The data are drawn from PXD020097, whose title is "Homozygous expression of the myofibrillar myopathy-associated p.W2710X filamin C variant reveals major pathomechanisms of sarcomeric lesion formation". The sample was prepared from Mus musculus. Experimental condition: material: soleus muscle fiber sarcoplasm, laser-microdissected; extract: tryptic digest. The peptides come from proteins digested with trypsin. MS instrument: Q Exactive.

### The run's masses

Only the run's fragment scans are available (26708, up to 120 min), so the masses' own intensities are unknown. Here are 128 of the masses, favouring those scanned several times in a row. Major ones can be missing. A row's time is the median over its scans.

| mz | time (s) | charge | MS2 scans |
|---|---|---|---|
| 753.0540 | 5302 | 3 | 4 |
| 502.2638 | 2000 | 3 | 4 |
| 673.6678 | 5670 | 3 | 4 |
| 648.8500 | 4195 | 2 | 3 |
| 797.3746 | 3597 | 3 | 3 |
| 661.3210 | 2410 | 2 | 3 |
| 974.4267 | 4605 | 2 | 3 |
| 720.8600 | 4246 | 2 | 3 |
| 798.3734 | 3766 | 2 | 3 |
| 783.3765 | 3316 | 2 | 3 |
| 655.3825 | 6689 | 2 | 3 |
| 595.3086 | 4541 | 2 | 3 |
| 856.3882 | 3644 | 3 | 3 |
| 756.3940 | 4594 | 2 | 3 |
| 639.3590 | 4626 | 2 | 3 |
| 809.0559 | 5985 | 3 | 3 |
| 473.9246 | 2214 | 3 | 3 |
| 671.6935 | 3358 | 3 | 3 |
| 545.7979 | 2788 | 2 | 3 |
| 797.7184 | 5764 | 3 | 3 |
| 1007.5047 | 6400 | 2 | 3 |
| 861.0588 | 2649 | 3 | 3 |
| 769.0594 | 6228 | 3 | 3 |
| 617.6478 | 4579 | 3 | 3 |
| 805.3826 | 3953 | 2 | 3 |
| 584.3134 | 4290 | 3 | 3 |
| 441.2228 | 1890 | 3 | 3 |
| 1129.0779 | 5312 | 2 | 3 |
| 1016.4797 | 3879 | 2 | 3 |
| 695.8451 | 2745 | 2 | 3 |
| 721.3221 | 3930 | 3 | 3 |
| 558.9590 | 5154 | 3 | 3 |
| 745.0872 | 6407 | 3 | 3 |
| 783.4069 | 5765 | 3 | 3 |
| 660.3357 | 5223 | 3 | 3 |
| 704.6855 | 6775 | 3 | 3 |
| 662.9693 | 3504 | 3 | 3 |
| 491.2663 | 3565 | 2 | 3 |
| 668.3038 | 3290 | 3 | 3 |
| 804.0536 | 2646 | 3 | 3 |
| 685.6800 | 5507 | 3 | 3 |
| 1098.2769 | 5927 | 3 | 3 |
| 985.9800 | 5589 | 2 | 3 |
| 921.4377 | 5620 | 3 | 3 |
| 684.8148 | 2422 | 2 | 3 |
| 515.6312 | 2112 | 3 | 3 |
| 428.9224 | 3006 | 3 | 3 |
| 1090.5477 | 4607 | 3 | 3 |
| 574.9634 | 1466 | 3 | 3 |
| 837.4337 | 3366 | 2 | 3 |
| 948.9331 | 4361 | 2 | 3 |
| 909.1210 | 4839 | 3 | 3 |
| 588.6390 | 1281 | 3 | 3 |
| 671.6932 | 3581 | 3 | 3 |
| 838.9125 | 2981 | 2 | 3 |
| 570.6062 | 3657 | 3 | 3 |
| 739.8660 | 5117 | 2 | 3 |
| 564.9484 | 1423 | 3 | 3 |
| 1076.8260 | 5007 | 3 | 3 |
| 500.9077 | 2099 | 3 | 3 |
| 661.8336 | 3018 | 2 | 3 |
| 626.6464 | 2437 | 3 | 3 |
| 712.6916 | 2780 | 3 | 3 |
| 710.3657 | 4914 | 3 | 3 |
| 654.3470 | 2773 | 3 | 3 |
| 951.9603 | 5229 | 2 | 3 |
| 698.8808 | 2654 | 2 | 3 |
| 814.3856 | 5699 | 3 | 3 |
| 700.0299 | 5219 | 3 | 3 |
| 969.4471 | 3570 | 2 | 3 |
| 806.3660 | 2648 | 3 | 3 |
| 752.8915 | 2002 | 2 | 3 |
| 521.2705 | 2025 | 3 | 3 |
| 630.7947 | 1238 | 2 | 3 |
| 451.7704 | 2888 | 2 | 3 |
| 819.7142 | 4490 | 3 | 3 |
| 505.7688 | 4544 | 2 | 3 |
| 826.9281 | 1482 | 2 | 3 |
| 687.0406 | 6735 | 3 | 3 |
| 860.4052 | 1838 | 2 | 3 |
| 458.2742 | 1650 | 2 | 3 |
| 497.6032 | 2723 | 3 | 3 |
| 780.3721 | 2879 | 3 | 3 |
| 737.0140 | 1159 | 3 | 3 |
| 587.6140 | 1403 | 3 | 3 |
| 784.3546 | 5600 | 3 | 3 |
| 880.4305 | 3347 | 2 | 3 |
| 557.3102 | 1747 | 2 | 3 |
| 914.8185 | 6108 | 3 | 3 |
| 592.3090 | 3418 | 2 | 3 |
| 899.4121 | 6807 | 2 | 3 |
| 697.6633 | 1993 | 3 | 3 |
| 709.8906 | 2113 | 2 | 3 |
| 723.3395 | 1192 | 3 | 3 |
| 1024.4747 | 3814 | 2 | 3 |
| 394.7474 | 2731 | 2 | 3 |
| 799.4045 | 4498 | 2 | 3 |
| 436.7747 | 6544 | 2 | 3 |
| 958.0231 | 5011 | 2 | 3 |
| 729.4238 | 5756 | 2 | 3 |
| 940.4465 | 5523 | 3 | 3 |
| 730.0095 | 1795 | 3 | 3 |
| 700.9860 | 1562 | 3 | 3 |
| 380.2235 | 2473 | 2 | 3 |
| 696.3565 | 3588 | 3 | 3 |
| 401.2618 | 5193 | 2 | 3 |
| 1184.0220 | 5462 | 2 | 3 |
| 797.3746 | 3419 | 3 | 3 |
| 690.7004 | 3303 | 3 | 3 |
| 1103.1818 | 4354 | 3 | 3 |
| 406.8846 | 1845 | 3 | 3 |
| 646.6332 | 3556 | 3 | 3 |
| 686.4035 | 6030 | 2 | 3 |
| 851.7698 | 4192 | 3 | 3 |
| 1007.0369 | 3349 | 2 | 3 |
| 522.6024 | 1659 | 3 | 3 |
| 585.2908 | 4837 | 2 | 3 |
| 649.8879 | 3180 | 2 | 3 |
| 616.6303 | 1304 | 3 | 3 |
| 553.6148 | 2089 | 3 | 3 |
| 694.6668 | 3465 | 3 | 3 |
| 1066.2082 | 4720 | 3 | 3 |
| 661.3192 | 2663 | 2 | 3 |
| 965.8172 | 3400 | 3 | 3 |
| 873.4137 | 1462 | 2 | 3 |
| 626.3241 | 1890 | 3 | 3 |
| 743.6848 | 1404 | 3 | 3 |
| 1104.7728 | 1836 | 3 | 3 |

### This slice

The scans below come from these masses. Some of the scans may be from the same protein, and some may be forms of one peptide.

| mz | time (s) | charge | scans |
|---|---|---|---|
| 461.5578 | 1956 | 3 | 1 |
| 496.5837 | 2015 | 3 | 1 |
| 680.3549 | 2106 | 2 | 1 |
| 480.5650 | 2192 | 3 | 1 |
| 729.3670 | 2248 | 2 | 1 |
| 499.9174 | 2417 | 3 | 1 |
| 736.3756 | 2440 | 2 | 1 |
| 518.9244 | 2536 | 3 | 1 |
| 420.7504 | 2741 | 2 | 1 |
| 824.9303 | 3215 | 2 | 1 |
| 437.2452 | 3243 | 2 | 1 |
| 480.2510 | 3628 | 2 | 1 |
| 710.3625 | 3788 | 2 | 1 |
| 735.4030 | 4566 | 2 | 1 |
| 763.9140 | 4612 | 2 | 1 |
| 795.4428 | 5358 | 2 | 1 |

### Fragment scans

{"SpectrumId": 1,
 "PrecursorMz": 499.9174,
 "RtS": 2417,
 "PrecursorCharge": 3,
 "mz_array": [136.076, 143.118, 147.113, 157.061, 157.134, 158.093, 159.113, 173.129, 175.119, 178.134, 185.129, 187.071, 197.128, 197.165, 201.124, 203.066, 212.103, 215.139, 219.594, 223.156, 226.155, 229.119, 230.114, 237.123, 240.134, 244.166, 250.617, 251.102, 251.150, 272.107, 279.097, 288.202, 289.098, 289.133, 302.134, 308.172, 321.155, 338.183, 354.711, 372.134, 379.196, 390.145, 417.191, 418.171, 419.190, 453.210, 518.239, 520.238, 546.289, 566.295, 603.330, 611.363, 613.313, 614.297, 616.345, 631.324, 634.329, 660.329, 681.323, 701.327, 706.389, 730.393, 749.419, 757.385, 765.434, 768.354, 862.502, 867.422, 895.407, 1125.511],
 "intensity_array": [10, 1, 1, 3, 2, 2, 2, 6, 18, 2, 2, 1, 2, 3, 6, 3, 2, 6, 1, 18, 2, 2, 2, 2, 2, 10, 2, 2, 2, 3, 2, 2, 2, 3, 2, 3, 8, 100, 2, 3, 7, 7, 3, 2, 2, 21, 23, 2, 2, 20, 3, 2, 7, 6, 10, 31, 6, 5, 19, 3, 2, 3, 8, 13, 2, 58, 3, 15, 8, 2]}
Explained peaks: 175.119 is y1 +R, 338.183 is y2 +Y, 453.210 is y3 +D, 566.295 is y4 +I, 681.323 is y5 +D, 768.354 is y6 +S, 867.422 is y7 +V, 289.133 is b2 +KC[+57.0215], 417.191 is b3 +Q, 518.239 is b4 +T, 631.324 is b5 +L, 730.393 is b6 +V, 158.093 is y1-NH3, 321.155 is y2-NH3, 272.107 is b2-NH3, 250.617 is b4-H2O++, 613.313 is b5-H2O, 614.297 is b5-NH3, 603.330 is a5, 197.128 is internal TL-H2O, 201.124 is internal DI-CO, 203.066 is internal SD, 212.103 is internal QT-H2O, 215.139 is internal TL, 229.119 is internal DI, 230.114 is internal QT, 251.102 is internal DY-CO, 279.097 is internal DY, 289.098 is internal C[+57.0215]Q, 302.134 is internal VSD, 372.134 is internal C[+57.0215]QT-H2O, 390.145 is internal C[+57.0215]QT, 136.076 is immonium Y
Peptide: KC[+57.0215]QTLVSDIDYR (almost certain)
Protein: Nebulin (Neb, A0A571BF58)

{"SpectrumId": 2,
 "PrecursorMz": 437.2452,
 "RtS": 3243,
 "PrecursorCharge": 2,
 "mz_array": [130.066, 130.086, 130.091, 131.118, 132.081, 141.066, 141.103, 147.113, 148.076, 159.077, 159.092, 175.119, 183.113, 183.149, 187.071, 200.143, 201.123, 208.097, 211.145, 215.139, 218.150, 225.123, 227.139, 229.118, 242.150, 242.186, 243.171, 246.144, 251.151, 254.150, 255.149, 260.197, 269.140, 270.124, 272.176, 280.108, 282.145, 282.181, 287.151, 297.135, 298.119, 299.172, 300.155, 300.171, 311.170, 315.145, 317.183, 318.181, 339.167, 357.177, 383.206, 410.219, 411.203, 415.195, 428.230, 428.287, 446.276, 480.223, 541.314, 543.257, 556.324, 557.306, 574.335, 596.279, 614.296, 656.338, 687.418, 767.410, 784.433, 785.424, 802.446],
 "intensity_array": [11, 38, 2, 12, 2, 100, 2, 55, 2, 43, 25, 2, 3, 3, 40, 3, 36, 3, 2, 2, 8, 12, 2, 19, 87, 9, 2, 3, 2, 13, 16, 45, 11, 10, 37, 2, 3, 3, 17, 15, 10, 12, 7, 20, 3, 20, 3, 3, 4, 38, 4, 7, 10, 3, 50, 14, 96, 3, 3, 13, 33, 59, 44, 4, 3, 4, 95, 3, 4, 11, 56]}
Explained peaks: 147.113 is y1 +K, 260.197 is y2 +L, 446.276 is y3 +W, 574.335 is y4 +Q, 687.418 is y5 +L, 802.446 is y6 +D, 187.071 is b2 +AD, 300.155 is b3 +L, 614.296 is b5 +QW, 130.086 is y1-NH3, 242.186 is y2-H2O, 243.171 is y2-NH3, 556.324 is y4-H2O, 557.306 is y4-NH3, 784.433 is y6-H2O, 785.424 is y6-NH3, 282.145 is b3-H2O, 596.279 is b5-H2O, 159.077 is a2, 201.123 is internal DL-CO, 229.118 is internal DL, 242.150 is internal LQ, 272.176 is internal WL-CO, 287.151 is internal QW-CO, 300.171 is internal WL, 315.145 is internal QW, 357.177 is internal DLQ, 428.230 is internal LQW, 541.314 is internal LQWL, 543.257 is internal DLQW, 159.092 is immonium W
Peptide: ADLQWLK (almost certain)
Protein: Nebulin (Neb, A0A571BF58)

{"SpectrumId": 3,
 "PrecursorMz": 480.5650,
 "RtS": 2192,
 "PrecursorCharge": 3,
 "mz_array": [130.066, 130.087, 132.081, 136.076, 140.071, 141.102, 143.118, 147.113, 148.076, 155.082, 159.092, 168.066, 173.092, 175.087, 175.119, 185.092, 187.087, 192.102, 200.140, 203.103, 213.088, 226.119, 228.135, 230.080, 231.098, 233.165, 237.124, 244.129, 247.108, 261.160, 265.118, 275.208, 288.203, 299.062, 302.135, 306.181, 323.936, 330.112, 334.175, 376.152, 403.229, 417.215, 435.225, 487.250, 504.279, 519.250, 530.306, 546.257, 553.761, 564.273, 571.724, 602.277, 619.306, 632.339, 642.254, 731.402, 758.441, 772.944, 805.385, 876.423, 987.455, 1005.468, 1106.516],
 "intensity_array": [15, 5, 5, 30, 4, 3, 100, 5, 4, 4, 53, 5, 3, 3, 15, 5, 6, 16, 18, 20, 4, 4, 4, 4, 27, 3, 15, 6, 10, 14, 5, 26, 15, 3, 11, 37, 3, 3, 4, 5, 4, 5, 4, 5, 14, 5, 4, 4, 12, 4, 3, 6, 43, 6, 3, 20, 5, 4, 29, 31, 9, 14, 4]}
Explained peaks: 147.113 is y1 +K, 275.208 is y2 +K, 504.279 is y4 +ND, 619.306 is y5 +D, 805.385 is y6 +W, 876.423 is y7 +A, 1005.468 is y8 +E, 1106.516 is y9 +T, 553.761 is y9++, 334.175 is b2 +[+57.0215]-LY, 435.225 is b3 +T, 564.273 is b4 +E, 130.087 is y1-NH3, 487.250 is y4-NH3, 244.129 is y4-NH3++, 602.277 is y5-NH3, 987.455 is y8-H2O, 417.215 is b3-H2O, 546.257 is b4-H2O, 143.118 is a1, 306.181 is a2, 203.103 is internal TE-CO, 213.088 is internal TE-H2O, 230.080 is internal DN, 231.098 is internal TE, 237.124 is internal YT-CO, 247.108 is internal YT-H2O, 265.118 is internal YT, 302.135 is internal TEA, 136.076 is immonium Y, 159.092 is immonium W
Peptide: [+57.0215]-LYTEAWDNDKK (more likely than not)
Protein: Nebulin (Neb, A0A571BF58), if the peptide is right

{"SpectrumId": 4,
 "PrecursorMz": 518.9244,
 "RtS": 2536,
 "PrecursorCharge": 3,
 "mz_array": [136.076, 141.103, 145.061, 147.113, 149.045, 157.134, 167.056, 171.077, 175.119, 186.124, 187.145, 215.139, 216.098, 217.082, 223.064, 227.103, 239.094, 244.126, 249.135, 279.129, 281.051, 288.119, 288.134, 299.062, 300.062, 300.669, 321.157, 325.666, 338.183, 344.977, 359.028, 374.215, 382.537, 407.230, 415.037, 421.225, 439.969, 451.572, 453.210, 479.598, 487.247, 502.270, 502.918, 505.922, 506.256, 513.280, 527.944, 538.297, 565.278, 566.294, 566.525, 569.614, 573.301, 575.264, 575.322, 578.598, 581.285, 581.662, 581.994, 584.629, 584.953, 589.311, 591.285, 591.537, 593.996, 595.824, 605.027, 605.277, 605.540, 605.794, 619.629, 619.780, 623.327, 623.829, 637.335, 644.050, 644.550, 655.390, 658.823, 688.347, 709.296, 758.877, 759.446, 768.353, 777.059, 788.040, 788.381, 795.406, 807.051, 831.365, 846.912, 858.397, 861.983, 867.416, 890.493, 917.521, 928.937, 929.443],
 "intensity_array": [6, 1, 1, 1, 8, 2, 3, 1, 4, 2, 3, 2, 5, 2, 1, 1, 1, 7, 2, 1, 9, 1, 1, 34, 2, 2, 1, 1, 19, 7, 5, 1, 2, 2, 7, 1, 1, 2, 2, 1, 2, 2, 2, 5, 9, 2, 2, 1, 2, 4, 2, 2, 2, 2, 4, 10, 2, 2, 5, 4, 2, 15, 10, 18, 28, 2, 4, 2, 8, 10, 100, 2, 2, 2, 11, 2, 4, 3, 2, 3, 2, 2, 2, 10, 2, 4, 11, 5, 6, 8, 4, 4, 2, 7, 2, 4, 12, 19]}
Explained peaks: 175.119 is y1 +R, 338.183 is y2 +Y, 453.210 is y3 +D, 566.294 is y4 +I, 768.353 is y6 +SD, 867.416 is y7 +V, 186.124 is b1 +[+57.0215]-K, 575.264 is b4 +C[+57.0215]QT, 288.134 is b4++, 688.347 is b5 +L, 321.157 is y2-NH3, 279.129 is b4-H2O++, 136.076 is immonium Y
Peptide: [+57.0215]-KC[+57.0215]QTLVSDIDYR (less likely); else K[+57.0215]C[+57.0215]QTLVSDIDYR (less likely)
The doubt is over which residue is modified.
Protein: Nebulin (Neb, A0A571BF58), if the peptide is right

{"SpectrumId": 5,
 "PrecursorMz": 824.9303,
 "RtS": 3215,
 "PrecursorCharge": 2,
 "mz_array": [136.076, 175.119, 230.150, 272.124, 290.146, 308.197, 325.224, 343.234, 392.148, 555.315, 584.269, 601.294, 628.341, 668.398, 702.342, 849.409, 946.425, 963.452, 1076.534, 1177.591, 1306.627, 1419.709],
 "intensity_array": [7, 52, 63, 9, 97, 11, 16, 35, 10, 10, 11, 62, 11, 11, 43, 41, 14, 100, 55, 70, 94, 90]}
Explained peaks: 175.119 is y1 +R, 290.146 is y2 +D, 601.294 is y5 +PVD, 702.342 is y6 +T, 849.409 is y7 +F, 963.452 is y8 +N, 1076.534 is y9 +L, 1177.591 is y10 +T, 1306.627 is y11 +E, 1419.709 is y12 +I, 230.150 is b2 +TK, 343.234 is b3 +I, 584.269 is y5-NH3, 946.425 is y8-NH3, 325.224 is b3-H2O, 555.315 is b5-H2O, 668.398 is b6-H2O
Peptide: TKIETLNFTPVDDR (almost certain)
Protein: Nebulin (Neb, A0A571BF58)

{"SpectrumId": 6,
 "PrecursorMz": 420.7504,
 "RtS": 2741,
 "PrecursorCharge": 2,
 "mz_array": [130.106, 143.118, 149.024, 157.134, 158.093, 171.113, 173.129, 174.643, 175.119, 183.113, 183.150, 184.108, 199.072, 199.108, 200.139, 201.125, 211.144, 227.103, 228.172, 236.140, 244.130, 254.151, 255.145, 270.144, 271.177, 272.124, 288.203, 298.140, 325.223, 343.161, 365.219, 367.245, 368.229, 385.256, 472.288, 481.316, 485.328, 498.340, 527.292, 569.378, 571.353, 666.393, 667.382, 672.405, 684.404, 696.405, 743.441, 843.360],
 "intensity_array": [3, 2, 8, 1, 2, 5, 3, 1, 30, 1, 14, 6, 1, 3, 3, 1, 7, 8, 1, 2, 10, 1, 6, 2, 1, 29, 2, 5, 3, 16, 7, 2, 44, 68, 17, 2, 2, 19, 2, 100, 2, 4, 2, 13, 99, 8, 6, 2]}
Explained peaks: 175.119 is y1 +R, 288.203 is y2 +I, 385.256 is y3 +P, 498.340 is y4 +I, 569.378 is y5 +A, 684.404 is y6 +D, 272.124 is b2 +[+57.0215]-VD, 343.161 is b3 +A, 158.093 is y1-NH3, 271.177 is y2-NH3, 367.245 is y3-H2O, 368.229 is y3-NH3, 481.316 is y4-NH3, 667.382 is y6-NH3, 244.130 is a2, 183.150 is internal IP-CO, 211.144 is internal IP
Peptide: [+57.0215]-VDAIPIR (highly likely)
Protein: Nebulin (Neb, A0A571BF58)

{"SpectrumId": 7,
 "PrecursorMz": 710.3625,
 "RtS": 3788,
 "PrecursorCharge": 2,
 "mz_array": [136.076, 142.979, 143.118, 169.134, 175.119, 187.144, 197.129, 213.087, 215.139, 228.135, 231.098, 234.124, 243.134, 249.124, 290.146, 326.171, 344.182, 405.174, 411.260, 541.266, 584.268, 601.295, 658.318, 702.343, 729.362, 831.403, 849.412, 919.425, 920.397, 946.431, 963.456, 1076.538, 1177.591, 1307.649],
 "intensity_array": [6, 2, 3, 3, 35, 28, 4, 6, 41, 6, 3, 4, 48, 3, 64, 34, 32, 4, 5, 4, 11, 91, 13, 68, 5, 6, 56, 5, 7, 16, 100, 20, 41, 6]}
Relative to scan 5, the neutral mass is about 229.14 Da lighter. Recurring here: scan 5's y1, y2, y5, y6, y7, y8, y9 and y10.
Explained peaks: 175.119 is y1 +R, 290.146 is y2 +D, 405.174 is y3 +D, 601.295 is y5 +PV, 702.343 is y6 +T, 849.412 is y7 +F, 963.456 is y8 +N, 1076.538 is y9 +L, 1177.591 is y10 +T, 243.134 is b2 +IE, 344.182 is b3 +T, 584.268 is y5-NH3, 831.403 is y7-H2O, 946.431 is y8-NH3, 326.171 is b3-H2O, 215.139 is a2, 169.134 is internal PV-CO, 197.129 is internal PV, 213.087 is internal ET-H2O, 228.135 is internal LN, 231.098 is internal ET, 249.124 is internal FT
Peptide: IETLNFTPVDDR (almost certain)
Protein: Nebulin (Neb, A0A571BF58)

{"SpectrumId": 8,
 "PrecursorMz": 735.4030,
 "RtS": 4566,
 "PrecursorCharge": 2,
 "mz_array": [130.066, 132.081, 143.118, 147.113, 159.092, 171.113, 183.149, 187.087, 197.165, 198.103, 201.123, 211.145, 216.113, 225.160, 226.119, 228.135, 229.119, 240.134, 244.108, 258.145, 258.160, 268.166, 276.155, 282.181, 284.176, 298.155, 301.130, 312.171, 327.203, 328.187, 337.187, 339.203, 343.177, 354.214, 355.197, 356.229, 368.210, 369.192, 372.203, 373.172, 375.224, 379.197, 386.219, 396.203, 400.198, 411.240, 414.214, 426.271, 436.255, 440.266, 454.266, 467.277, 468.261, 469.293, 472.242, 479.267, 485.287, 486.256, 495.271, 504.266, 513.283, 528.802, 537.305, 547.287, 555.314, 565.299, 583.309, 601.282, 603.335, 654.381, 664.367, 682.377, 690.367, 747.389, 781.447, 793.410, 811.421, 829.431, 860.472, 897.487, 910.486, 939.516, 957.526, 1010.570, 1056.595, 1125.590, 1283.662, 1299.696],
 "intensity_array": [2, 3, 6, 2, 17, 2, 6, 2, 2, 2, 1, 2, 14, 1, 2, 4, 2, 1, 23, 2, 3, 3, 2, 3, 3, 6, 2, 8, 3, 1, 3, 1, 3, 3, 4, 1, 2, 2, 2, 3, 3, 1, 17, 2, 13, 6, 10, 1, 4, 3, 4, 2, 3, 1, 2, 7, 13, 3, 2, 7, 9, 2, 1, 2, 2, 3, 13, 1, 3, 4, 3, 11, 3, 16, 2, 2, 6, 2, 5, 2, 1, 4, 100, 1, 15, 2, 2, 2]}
Explained peaks: 147.113 is y1 +K, 276.155 is y2 +E, 375.224 is y3 +V, 504.266 is y4 +E, 603.335 is y5 +V, 690.367 is y6 +S, 747.389 is y7 +G, 860.472 is y8 +I, 957.526 is y9 +P, 479.267 is y9++, 1056.595 is y10 +V, 528.802 is y10++, 1299.696 is y12 +GW, 171.113 is b2 +GI, 228.135 is b3 +G, 414.214 is b4 +W, 513.283 is b5 +V, 258.145 is y2-H2O, 486.256 is y4-H2O, 939.516 is y9-H2O, 396.203 is b4-H2O, 495.271 is b5-H2O, 143.118 is a2, 386.219 is a4, 485.287 is a5, 183.149 is internal PI-CO, 201.123 is internal VE-CO, 211.145 is internal PI, 216.113 is internal GW-CO, 229.119 is internal VE, 244.108 is internal GW, 268.166 is internal PIG, 328.187 is internal VEV, 343.177 is internal GWV, 355.197 is internal PIGS, 373.172 is internal GSVE, 454.266 is internal PIGSV, 583.309 is internal PIGSVE, 159.092 is immonium W
Peptide: GIGWVPIGSVEVEK (almost certain)
Protein: Nebulin (Neb, A0A571BF58)

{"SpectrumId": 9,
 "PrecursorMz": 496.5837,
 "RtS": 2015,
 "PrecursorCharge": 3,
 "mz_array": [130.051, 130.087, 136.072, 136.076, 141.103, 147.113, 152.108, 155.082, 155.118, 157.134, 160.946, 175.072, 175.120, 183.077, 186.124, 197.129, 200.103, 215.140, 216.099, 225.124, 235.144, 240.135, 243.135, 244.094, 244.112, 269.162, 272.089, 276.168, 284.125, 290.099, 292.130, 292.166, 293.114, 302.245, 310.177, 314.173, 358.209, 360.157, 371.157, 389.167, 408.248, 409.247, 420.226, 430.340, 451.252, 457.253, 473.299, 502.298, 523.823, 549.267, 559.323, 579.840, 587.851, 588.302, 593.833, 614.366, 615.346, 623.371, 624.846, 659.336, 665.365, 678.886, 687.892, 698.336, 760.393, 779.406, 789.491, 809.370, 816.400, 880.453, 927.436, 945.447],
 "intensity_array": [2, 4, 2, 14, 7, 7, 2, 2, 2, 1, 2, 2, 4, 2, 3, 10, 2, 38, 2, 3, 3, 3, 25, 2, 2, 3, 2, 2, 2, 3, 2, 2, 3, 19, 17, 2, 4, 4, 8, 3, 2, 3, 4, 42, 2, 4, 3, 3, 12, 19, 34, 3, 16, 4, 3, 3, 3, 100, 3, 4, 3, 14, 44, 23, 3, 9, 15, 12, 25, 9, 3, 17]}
Explained peaks: 147.113 is y1 +K, 310.177 is y2 +Y, 409.247 is y3 +V, 698.336 is y6 +SDS, 186.124 is b1 +[+57.0215]-K, 420.226 is b3 +AY, 549.267 is b4 +E, 130.087 is y1-NH3, 292.166 is y2-H2O, 809.370 is y7-NH3, 240.135 is b2-NH3, 136.076 is immonium Y
Peptide: [+57.0215]-KAYELQSDSVYK (more likely than not); else K[+57.0215]AYELQSDSVYK (less likely)
The doubt is over which residue is modified.
Protein: Nebulin (Neb, A0A571BF58)

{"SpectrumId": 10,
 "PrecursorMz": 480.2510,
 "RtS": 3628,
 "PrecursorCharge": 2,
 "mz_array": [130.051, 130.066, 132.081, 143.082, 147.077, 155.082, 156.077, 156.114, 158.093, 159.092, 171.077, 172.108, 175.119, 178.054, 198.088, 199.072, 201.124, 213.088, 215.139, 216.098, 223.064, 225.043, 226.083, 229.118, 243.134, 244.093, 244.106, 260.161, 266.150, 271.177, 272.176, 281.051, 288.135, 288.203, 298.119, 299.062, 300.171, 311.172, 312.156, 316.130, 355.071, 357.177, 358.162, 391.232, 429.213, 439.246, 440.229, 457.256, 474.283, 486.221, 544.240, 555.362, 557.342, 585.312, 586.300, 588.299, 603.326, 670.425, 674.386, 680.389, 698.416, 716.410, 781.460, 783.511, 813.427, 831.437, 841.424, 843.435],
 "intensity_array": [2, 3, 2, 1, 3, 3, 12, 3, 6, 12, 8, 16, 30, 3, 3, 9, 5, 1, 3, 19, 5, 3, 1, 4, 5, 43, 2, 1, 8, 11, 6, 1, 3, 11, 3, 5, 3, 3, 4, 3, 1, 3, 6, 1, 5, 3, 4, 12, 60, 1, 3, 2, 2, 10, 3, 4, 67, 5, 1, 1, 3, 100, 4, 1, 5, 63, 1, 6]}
Explained peaks: 175.119 is y1 +R, 288.203 is y2 +L, 474.283 is y3 +W, 603.326 is y4 +E, 716.410 is y5 +L, 831.437 is y6 +D, 244.093 is b2 +[+57.0215]-AD, 357.177 is b3 +L, 486.221 is b4 +E, 158.093 is y1-NH3, 271.177 is y2-NH3, 457.256 is y3-NH3, 585.312 is y4-H2O, 586.300 is y4-NH3, 813.427 is y6-H2O, 226.083 is b2-H2O, 216.098 is a2, 201.124 is internal DL-CO, 215.139 is internal LE-CO, 229.118 is internal DL, 243.134 is internal LE, 272.176 is internal WL-CO, 288.135 is internal EW-CO, 298.119 is internal EW-H2O, 300.171 is internal WL, 316.130 is internal EW, 358.162 is internal DLE, 429.213 is internal LEW, 544.240 is internal DLEW, 159.092 is immonium W
Peptide: [+57.0215]-ADLEWLR (highly likely)
Protein: Nebulin (Neb, A0A571BF58)

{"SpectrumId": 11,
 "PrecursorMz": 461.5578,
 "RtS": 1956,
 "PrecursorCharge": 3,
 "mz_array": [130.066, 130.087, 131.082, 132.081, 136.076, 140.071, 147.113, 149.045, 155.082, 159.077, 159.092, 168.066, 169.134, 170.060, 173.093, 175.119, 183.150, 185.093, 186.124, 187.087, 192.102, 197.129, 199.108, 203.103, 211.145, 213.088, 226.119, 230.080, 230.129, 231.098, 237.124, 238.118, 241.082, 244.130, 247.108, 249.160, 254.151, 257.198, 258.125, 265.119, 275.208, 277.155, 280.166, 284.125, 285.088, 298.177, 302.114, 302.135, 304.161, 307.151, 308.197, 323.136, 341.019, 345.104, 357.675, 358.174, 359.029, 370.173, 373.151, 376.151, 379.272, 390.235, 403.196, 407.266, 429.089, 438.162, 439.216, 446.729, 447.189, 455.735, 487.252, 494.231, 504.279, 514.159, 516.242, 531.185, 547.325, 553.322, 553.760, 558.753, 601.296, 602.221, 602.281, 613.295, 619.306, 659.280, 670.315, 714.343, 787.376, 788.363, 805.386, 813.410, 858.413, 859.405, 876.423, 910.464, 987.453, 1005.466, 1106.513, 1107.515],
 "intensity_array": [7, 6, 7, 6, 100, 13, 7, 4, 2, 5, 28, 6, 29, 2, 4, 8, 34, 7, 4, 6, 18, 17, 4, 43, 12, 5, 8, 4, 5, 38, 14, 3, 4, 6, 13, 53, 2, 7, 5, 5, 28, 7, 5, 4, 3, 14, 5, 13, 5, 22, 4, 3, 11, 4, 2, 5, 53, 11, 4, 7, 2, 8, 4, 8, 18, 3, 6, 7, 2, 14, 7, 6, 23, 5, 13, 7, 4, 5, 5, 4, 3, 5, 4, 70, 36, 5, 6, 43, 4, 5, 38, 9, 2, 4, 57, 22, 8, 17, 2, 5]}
Explained peaks: 147.113 is y1 +K, 275.208 is y2 +K, 390.235 is y3 +D, 504.279 is y4 +N, 619.306 is y5 +D, 805.386 is y6 +W, 403.196 is y6++, 876.423 is y7 +A, 1005.466 is y8 +E, 1106.513 is y9 +T, 553.760 is y9++, 277.155 is b2 +LY, 130.087 is y1-NH3, 257.198 is y2-H2O, 487.252 is y4-NH3, 244.130 is y4-NH3++, 601.296 is y5-H2O, 602.281 is y5-NH3, 787.376 is y6-H2O, 788.363 is y6-NH3, 858.413 is y7-H2O, 987.453 is y8-H2O, 494.231 is y8-H2O++, 249.160 is a2, 284.125 is internal TEA-H2O, 302.135 is internal TEA, 345.104 is internal DND, 358.174 is internal NDK, 373.151 is internal AWD, 531.185 is internal WDND, 136.076 is immonium Y, 159.092 is immonium W
Peptide: LYTEAWDNDKK (almost certain)
Protein: Nebulin (Neb, A0A571BF58)

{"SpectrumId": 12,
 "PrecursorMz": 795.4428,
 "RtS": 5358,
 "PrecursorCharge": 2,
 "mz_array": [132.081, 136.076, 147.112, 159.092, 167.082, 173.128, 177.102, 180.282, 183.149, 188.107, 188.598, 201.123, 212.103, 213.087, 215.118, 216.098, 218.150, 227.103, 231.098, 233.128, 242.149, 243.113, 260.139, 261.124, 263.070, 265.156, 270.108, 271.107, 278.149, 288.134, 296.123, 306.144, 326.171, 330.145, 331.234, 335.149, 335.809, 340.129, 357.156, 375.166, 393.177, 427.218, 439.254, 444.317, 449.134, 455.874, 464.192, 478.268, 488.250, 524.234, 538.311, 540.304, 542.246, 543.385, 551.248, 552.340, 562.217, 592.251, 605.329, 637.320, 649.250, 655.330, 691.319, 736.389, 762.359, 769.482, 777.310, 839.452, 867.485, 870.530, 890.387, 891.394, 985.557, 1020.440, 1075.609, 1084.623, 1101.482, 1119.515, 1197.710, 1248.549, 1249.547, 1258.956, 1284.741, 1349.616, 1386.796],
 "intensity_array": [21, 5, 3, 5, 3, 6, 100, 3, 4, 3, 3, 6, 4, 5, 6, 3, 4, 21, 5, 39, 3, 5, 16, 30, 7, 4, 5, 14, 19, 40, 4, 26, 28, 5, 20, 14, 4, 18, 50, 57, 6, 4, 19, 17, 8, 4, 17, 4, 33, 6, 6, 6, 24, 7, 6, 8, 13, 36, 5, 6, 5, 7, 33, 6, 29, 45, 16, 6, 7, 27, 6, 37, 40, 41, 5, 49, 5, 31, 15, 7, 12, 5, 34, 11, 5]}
Explained peaks: 147.112 is y1 +K, 218.150 is y2 +A, 331.234 is y3 +L, 444.317 is y4 +I, 543.385 is y5 +V, 769.482 is y7 +PE, 870.530 is y8 +T, 985.557 is y9 +D, 1084.623 is y10 +V, 1197.710 is y11 +I, 1284.741 is y12 +S, 306.144 is b2 +[+57.0215]-FT, 393.177 is b3 +S, 605.329 is b5 +IV, 201.123 is y2-NH3, 288.134 is b2-H2O, 375.166 is b3-H2O, 488.250 is b4-H2O, 177.102 is a1, 278.149 is a2, 227.103 is internal PE, 326.171 is internal PEV, 427.218 is internal TPEV, 439.254 is internal PEVI, 552.340 is internal PEVIL
Peptide: [+57.0215]-FTSIVDTPEVILAK (more likely than not)
Protein: Nebulin (Neb, A0A571BF58), if the peptide is right

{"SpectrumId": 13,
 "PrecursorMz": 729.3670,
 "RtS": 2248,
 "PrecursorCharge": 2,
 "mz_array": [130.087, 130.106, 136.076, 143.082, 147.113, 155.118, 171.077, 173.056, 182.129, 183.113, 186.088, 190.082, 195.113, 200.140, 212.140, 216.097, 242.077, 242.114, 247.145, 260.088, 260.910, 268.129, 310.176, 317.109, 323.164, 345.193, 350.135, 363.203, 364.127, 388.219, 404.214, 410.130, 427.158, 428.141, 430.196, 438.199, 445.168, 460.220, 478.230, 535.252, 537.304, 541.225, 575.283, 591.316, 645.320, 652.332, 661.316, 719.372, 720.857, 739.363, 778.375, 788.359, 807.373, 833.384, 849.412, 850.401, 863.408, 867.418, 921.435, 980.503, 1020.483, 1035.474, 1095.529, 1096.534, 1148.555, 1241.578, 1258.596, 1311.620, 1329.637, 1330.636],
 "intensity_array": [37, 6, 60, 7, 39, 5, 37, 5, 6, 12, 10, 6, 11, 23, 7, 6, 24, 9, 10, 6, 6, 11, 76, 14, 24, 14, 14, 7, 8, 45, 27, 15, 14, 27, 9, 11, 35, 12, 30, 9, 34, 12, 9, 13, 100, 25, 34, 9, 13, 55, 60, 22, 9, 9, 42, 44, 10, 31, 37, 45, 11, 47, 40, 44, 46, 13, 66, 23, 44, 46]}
Explained peaks: 147.113 is y1 +K, 310.176 is y2 +Y, 537.304 is y4 +NL, 652.332 is y5 +D, 739.363 is y6 +S, 867.418 is y7 +Q, 980.503 is y8 +L, 1095.529 is y9 +D, 1258.596 is y10 +Y, 1329.637 is y11 +A, 200.140 is b2 +KA, 363.203 is b3 +Y, 478.230 is b4 +D, 591.316 is b5 +L, 719.372 is b6 +Q, 921.435 is b8 +SD, 1035.474 is b9 +N, 1148.555 is b10 +L, 1311.620 is b11 +Y, 130.087 is y1-NH3, 849.412 is y7-H2O, 850.401 is y7-NH3, 1241.578 is y10-NH3, 182.129 is b2-H2O, 183.113 is b2-NH3, 345.193 is b3-H2O, 460.220 is b4-H2O, 720.857 is parent-NH3++, 216.097 is internal QS, 317.109 is internal SDN, 350.135 is internal AYD, 430.196 is internal SDNL, 445.168 is internal QSDN, 136.076 is immonium Y, 1096.534 is y9 iso1, 1330.636 is y11 iso1
Peptide: KAYDLQSDNLYK (almost certain)
Protein: Nebulin (Neb, A0A571BF58)

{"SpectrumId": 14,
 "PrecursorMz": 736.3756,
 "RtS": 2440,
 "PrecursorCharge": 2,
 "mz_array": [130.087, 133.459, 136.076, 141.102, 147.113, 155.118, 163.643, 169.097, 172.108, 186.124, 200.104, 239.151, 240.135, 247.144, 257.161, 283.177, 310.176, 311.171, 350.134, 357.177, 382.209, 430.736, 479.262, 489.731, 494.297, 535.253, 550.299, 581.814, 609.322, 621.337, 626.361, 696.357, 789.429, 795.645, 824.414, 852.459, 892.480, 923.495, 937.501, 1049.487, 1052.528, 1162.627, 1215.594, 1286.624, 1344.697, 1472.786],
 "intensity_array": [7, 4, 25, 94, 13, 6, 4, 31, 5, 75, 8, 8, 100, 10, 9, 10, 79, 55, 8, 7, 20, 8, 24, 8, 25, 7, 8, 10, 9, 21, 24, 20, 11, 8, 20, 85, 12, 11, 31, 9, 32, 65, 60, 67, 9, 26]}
Explained peaks: 147.113 is y1 +K, 310.176 is y2 +Y, 494.297 is y4 +AI, 609.322 is y5 +D, 696.357 is y6 +S, 824.414 is y7 +Q, 937.501 is y8 +L, 1052.528 is y9 +D, 1215.594 is y10 +Y, 1286.624 is y11 +A, 186.124 is b1 +[+57.0215]-K, 257.161 is b2 +A, 535.253 is b4 +YD, 489.731 is b8++, 1049.487 is b9 +A, 130.087 is y1-NH3, 239.151 is b2-H2O, 240.135 is b2-NH3, 350.134 is internal AYD, 357.177 is internal DLQ, 136.076 is immonium Y
Peptide: [+57.0215]-KAYDLQSDAIYK (highly likely)
Protein: Nebulin (Neb, A0A571BF58)

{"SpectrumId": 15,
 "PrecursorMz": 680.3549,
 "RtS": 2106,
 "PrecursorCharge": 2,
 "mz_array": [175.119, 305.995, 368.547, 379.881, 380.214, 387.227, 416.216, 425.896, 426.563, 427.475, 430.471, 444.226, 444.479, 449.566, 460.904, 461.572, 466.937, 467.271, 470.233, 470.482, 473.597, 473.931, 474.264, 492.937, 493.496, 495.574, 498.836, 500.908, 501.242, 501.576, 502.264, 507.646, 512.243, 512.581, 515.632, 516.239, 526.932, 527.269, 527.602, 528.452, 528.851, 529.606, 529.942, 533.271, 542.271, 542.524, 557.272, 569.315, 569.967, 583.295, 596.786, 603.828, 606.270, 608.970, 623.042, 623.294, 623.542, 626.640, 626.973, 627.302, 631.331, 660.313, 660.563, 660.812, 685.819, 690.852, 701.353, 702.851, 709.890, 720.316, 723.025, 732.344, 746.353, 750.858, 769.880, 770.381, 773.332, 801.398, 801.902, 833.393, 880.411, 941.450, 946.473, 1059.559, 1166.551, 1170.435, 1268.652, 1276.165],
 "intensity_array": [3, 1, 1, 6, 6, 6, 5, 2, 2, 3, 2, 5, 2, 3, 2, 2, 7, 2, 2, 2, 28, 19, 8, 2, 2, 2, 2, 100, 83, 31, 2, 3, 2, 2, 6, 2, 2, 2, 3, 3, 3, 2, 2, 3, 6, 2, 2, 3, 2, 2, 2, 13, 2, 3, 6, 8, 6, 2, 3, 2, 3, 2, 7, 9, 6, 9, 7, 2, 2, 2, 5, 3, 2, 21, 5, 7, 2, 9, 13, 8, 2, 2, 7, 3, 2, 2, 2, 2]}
Explained peaks: 175.119 is y1 +R, 631.331 is y4 +H[+57.0215]VY, 746.353 is y5 +D, 833.393 is y6 +S, 946.473 is y7 +L, 1059.559 is y8 +I
Peptide: ATQILSDH[+57.0215]VYR (about even)
Protein: Nebulin (Neb, A0A571BF58), if the peptide is right

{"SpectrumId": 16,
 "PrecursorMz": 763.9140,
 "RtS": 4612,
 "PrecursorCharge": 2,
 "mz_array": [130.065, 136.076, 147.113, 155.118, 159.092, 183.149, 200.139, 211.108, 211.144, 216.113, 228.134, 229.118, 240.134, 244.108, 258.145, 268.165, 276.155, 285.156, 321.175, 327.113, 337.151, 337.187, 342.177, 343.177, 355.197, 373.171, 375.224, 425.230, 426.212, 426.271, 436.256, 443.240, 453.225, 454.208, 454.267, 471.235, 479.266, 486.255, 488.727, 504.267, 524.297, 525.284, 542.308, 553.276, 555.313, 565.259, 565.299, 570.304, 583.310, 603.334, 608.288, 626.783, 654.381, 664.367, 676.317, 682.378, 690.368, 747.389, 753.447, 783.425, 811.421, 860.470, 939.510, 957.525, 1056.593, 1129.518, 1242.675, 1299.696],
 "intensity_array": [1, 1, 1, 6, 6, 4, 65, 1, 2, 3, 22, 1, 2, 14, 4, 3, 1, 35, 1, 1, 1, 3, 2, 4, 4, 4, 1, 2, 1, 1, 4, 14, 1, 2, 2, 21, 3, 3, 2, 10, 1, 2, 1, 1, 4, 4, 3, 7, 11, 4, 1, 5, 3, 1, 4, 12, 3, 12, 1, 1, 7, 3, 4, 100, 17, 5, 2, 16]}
Relative to scan 8, the neutral mass is about 57.02 Da heavier. The peaks in common include that scan's y5, y6, y7, y8, y9, y9++, y10 and y12. Shifted by that mass: scan 8's b2 to 228.134, b3 to 285.156, b4 to 471.235, b5 to 570.304.
Explained peaks: 147.113 is y1 +K, 276.155 is y2 +E, 375.224 is y3 +V, 504.267 is y4 +E, 603.334 is y5 +V, 690.368 is y6 +S, 747.389 is y7 +G, 860.470 is y8 +I, 957.525 is y9 +P, 479.266 is y9++, 1056.593 is y10 +V, 1242.675 is y11 +W, 1299.696 is y12 +G, 228.134 is b2 +[+57.0215]-GI, 285.156 is b3 +G, 471.235 is b4 +W, 570.304 is b5 +V, 258.145 is y2-H2O, 486.255 is y4-H2O, 939.510 is y9-H2O, 453.225 is b4-H2O, 200.139 is a2, 443.240 is a4, 542.308 is a5, 183.149 is internal PI-CO, 211.108 is internal VE-H2O, 211.144 is internal PI, 216.113 is internal GW-CO, 229.118 is internal VE, 244.108 is internal GW, 268.165 is internal PIG, 343.177 is internal GWV, 355.197 is internal PIGS, 373.171 is internal GSVE, 454.267 is internal PIGSV, 583.310 is internal PIGSVE, 159.092 is immonium W
Peptide: [+57.0215]-GIGWVPIGSVEVEK (about even)
Protein: Nebulin (Neb, A0A571BF58), if the peptide is right

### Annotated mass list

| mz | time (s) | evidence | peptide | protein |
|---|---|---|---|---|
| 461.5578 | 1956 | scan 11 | LYTEAWDNDKK | Neb |
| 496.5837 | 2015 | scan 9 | [+57.0215]-KAYELQSDSVYK (site uncertain) | Neb |
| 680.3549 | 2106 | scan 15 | ATQILSDH[+57.0215]VYR (only a guess) | Neb, if the peptide is right |
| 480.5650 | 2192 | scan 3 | [+57.0215]-LYTEAWDNDKK (uncertain) | Neb, if the peptide is right |
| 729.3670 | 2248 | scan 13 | KAYDLQSDNLYK | Neb |
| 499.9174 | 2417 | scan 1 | KC[+57.0215]QTLVSDIDYR | Neb |
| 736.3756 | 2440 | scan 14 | [+57.0215]-KAYDLQSDAIYK | Neb |
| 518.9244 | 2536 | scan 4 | [+57.0215]-KC[+57.0215]QTLVSDIDYR (only a guess) | Neb, if the peptide is right |
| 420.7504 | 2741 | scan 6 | [+57.0215]-VDAIPIR | Neb |
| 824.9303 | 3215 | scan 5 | TKIETLNFTPVDDR | Neb |
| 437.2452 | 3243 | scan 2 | ADLQWLK | Neb |
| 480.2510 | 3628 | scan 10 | [+57.0215]-ADLEWLR | Neb |
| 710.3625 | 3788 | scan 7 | IETLNFTPVDDR | Neb |
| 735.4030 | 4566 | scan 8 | GIGWVPIGSVEVEK | Neb |
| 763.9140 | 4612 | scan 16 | [+57.0215]-GIGWVPIGSVEVEK (uncertain) | Neb, if the peptide is right |
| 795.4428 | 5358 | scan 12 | [+57.0215]-FTSIVDTPEVILAK (uncertain) | Neb, if the peptide is right |

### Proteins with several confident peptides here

- Scans 1, 2, 5, 6, 7, 8, 9, 10, 11, 13 and 14: 11 peptides of Nebulin (Neb, A0A571BF58). These scans cover residues 2652-2658, 3612-3623, 3689-3699, 3741-3747, 3867-3887, 4098-4109, 4584-4595, 4795-4806 and 4873-4886 of its 7523 residues. Scans 3, 4, 12, 15 and 16 may belong here too.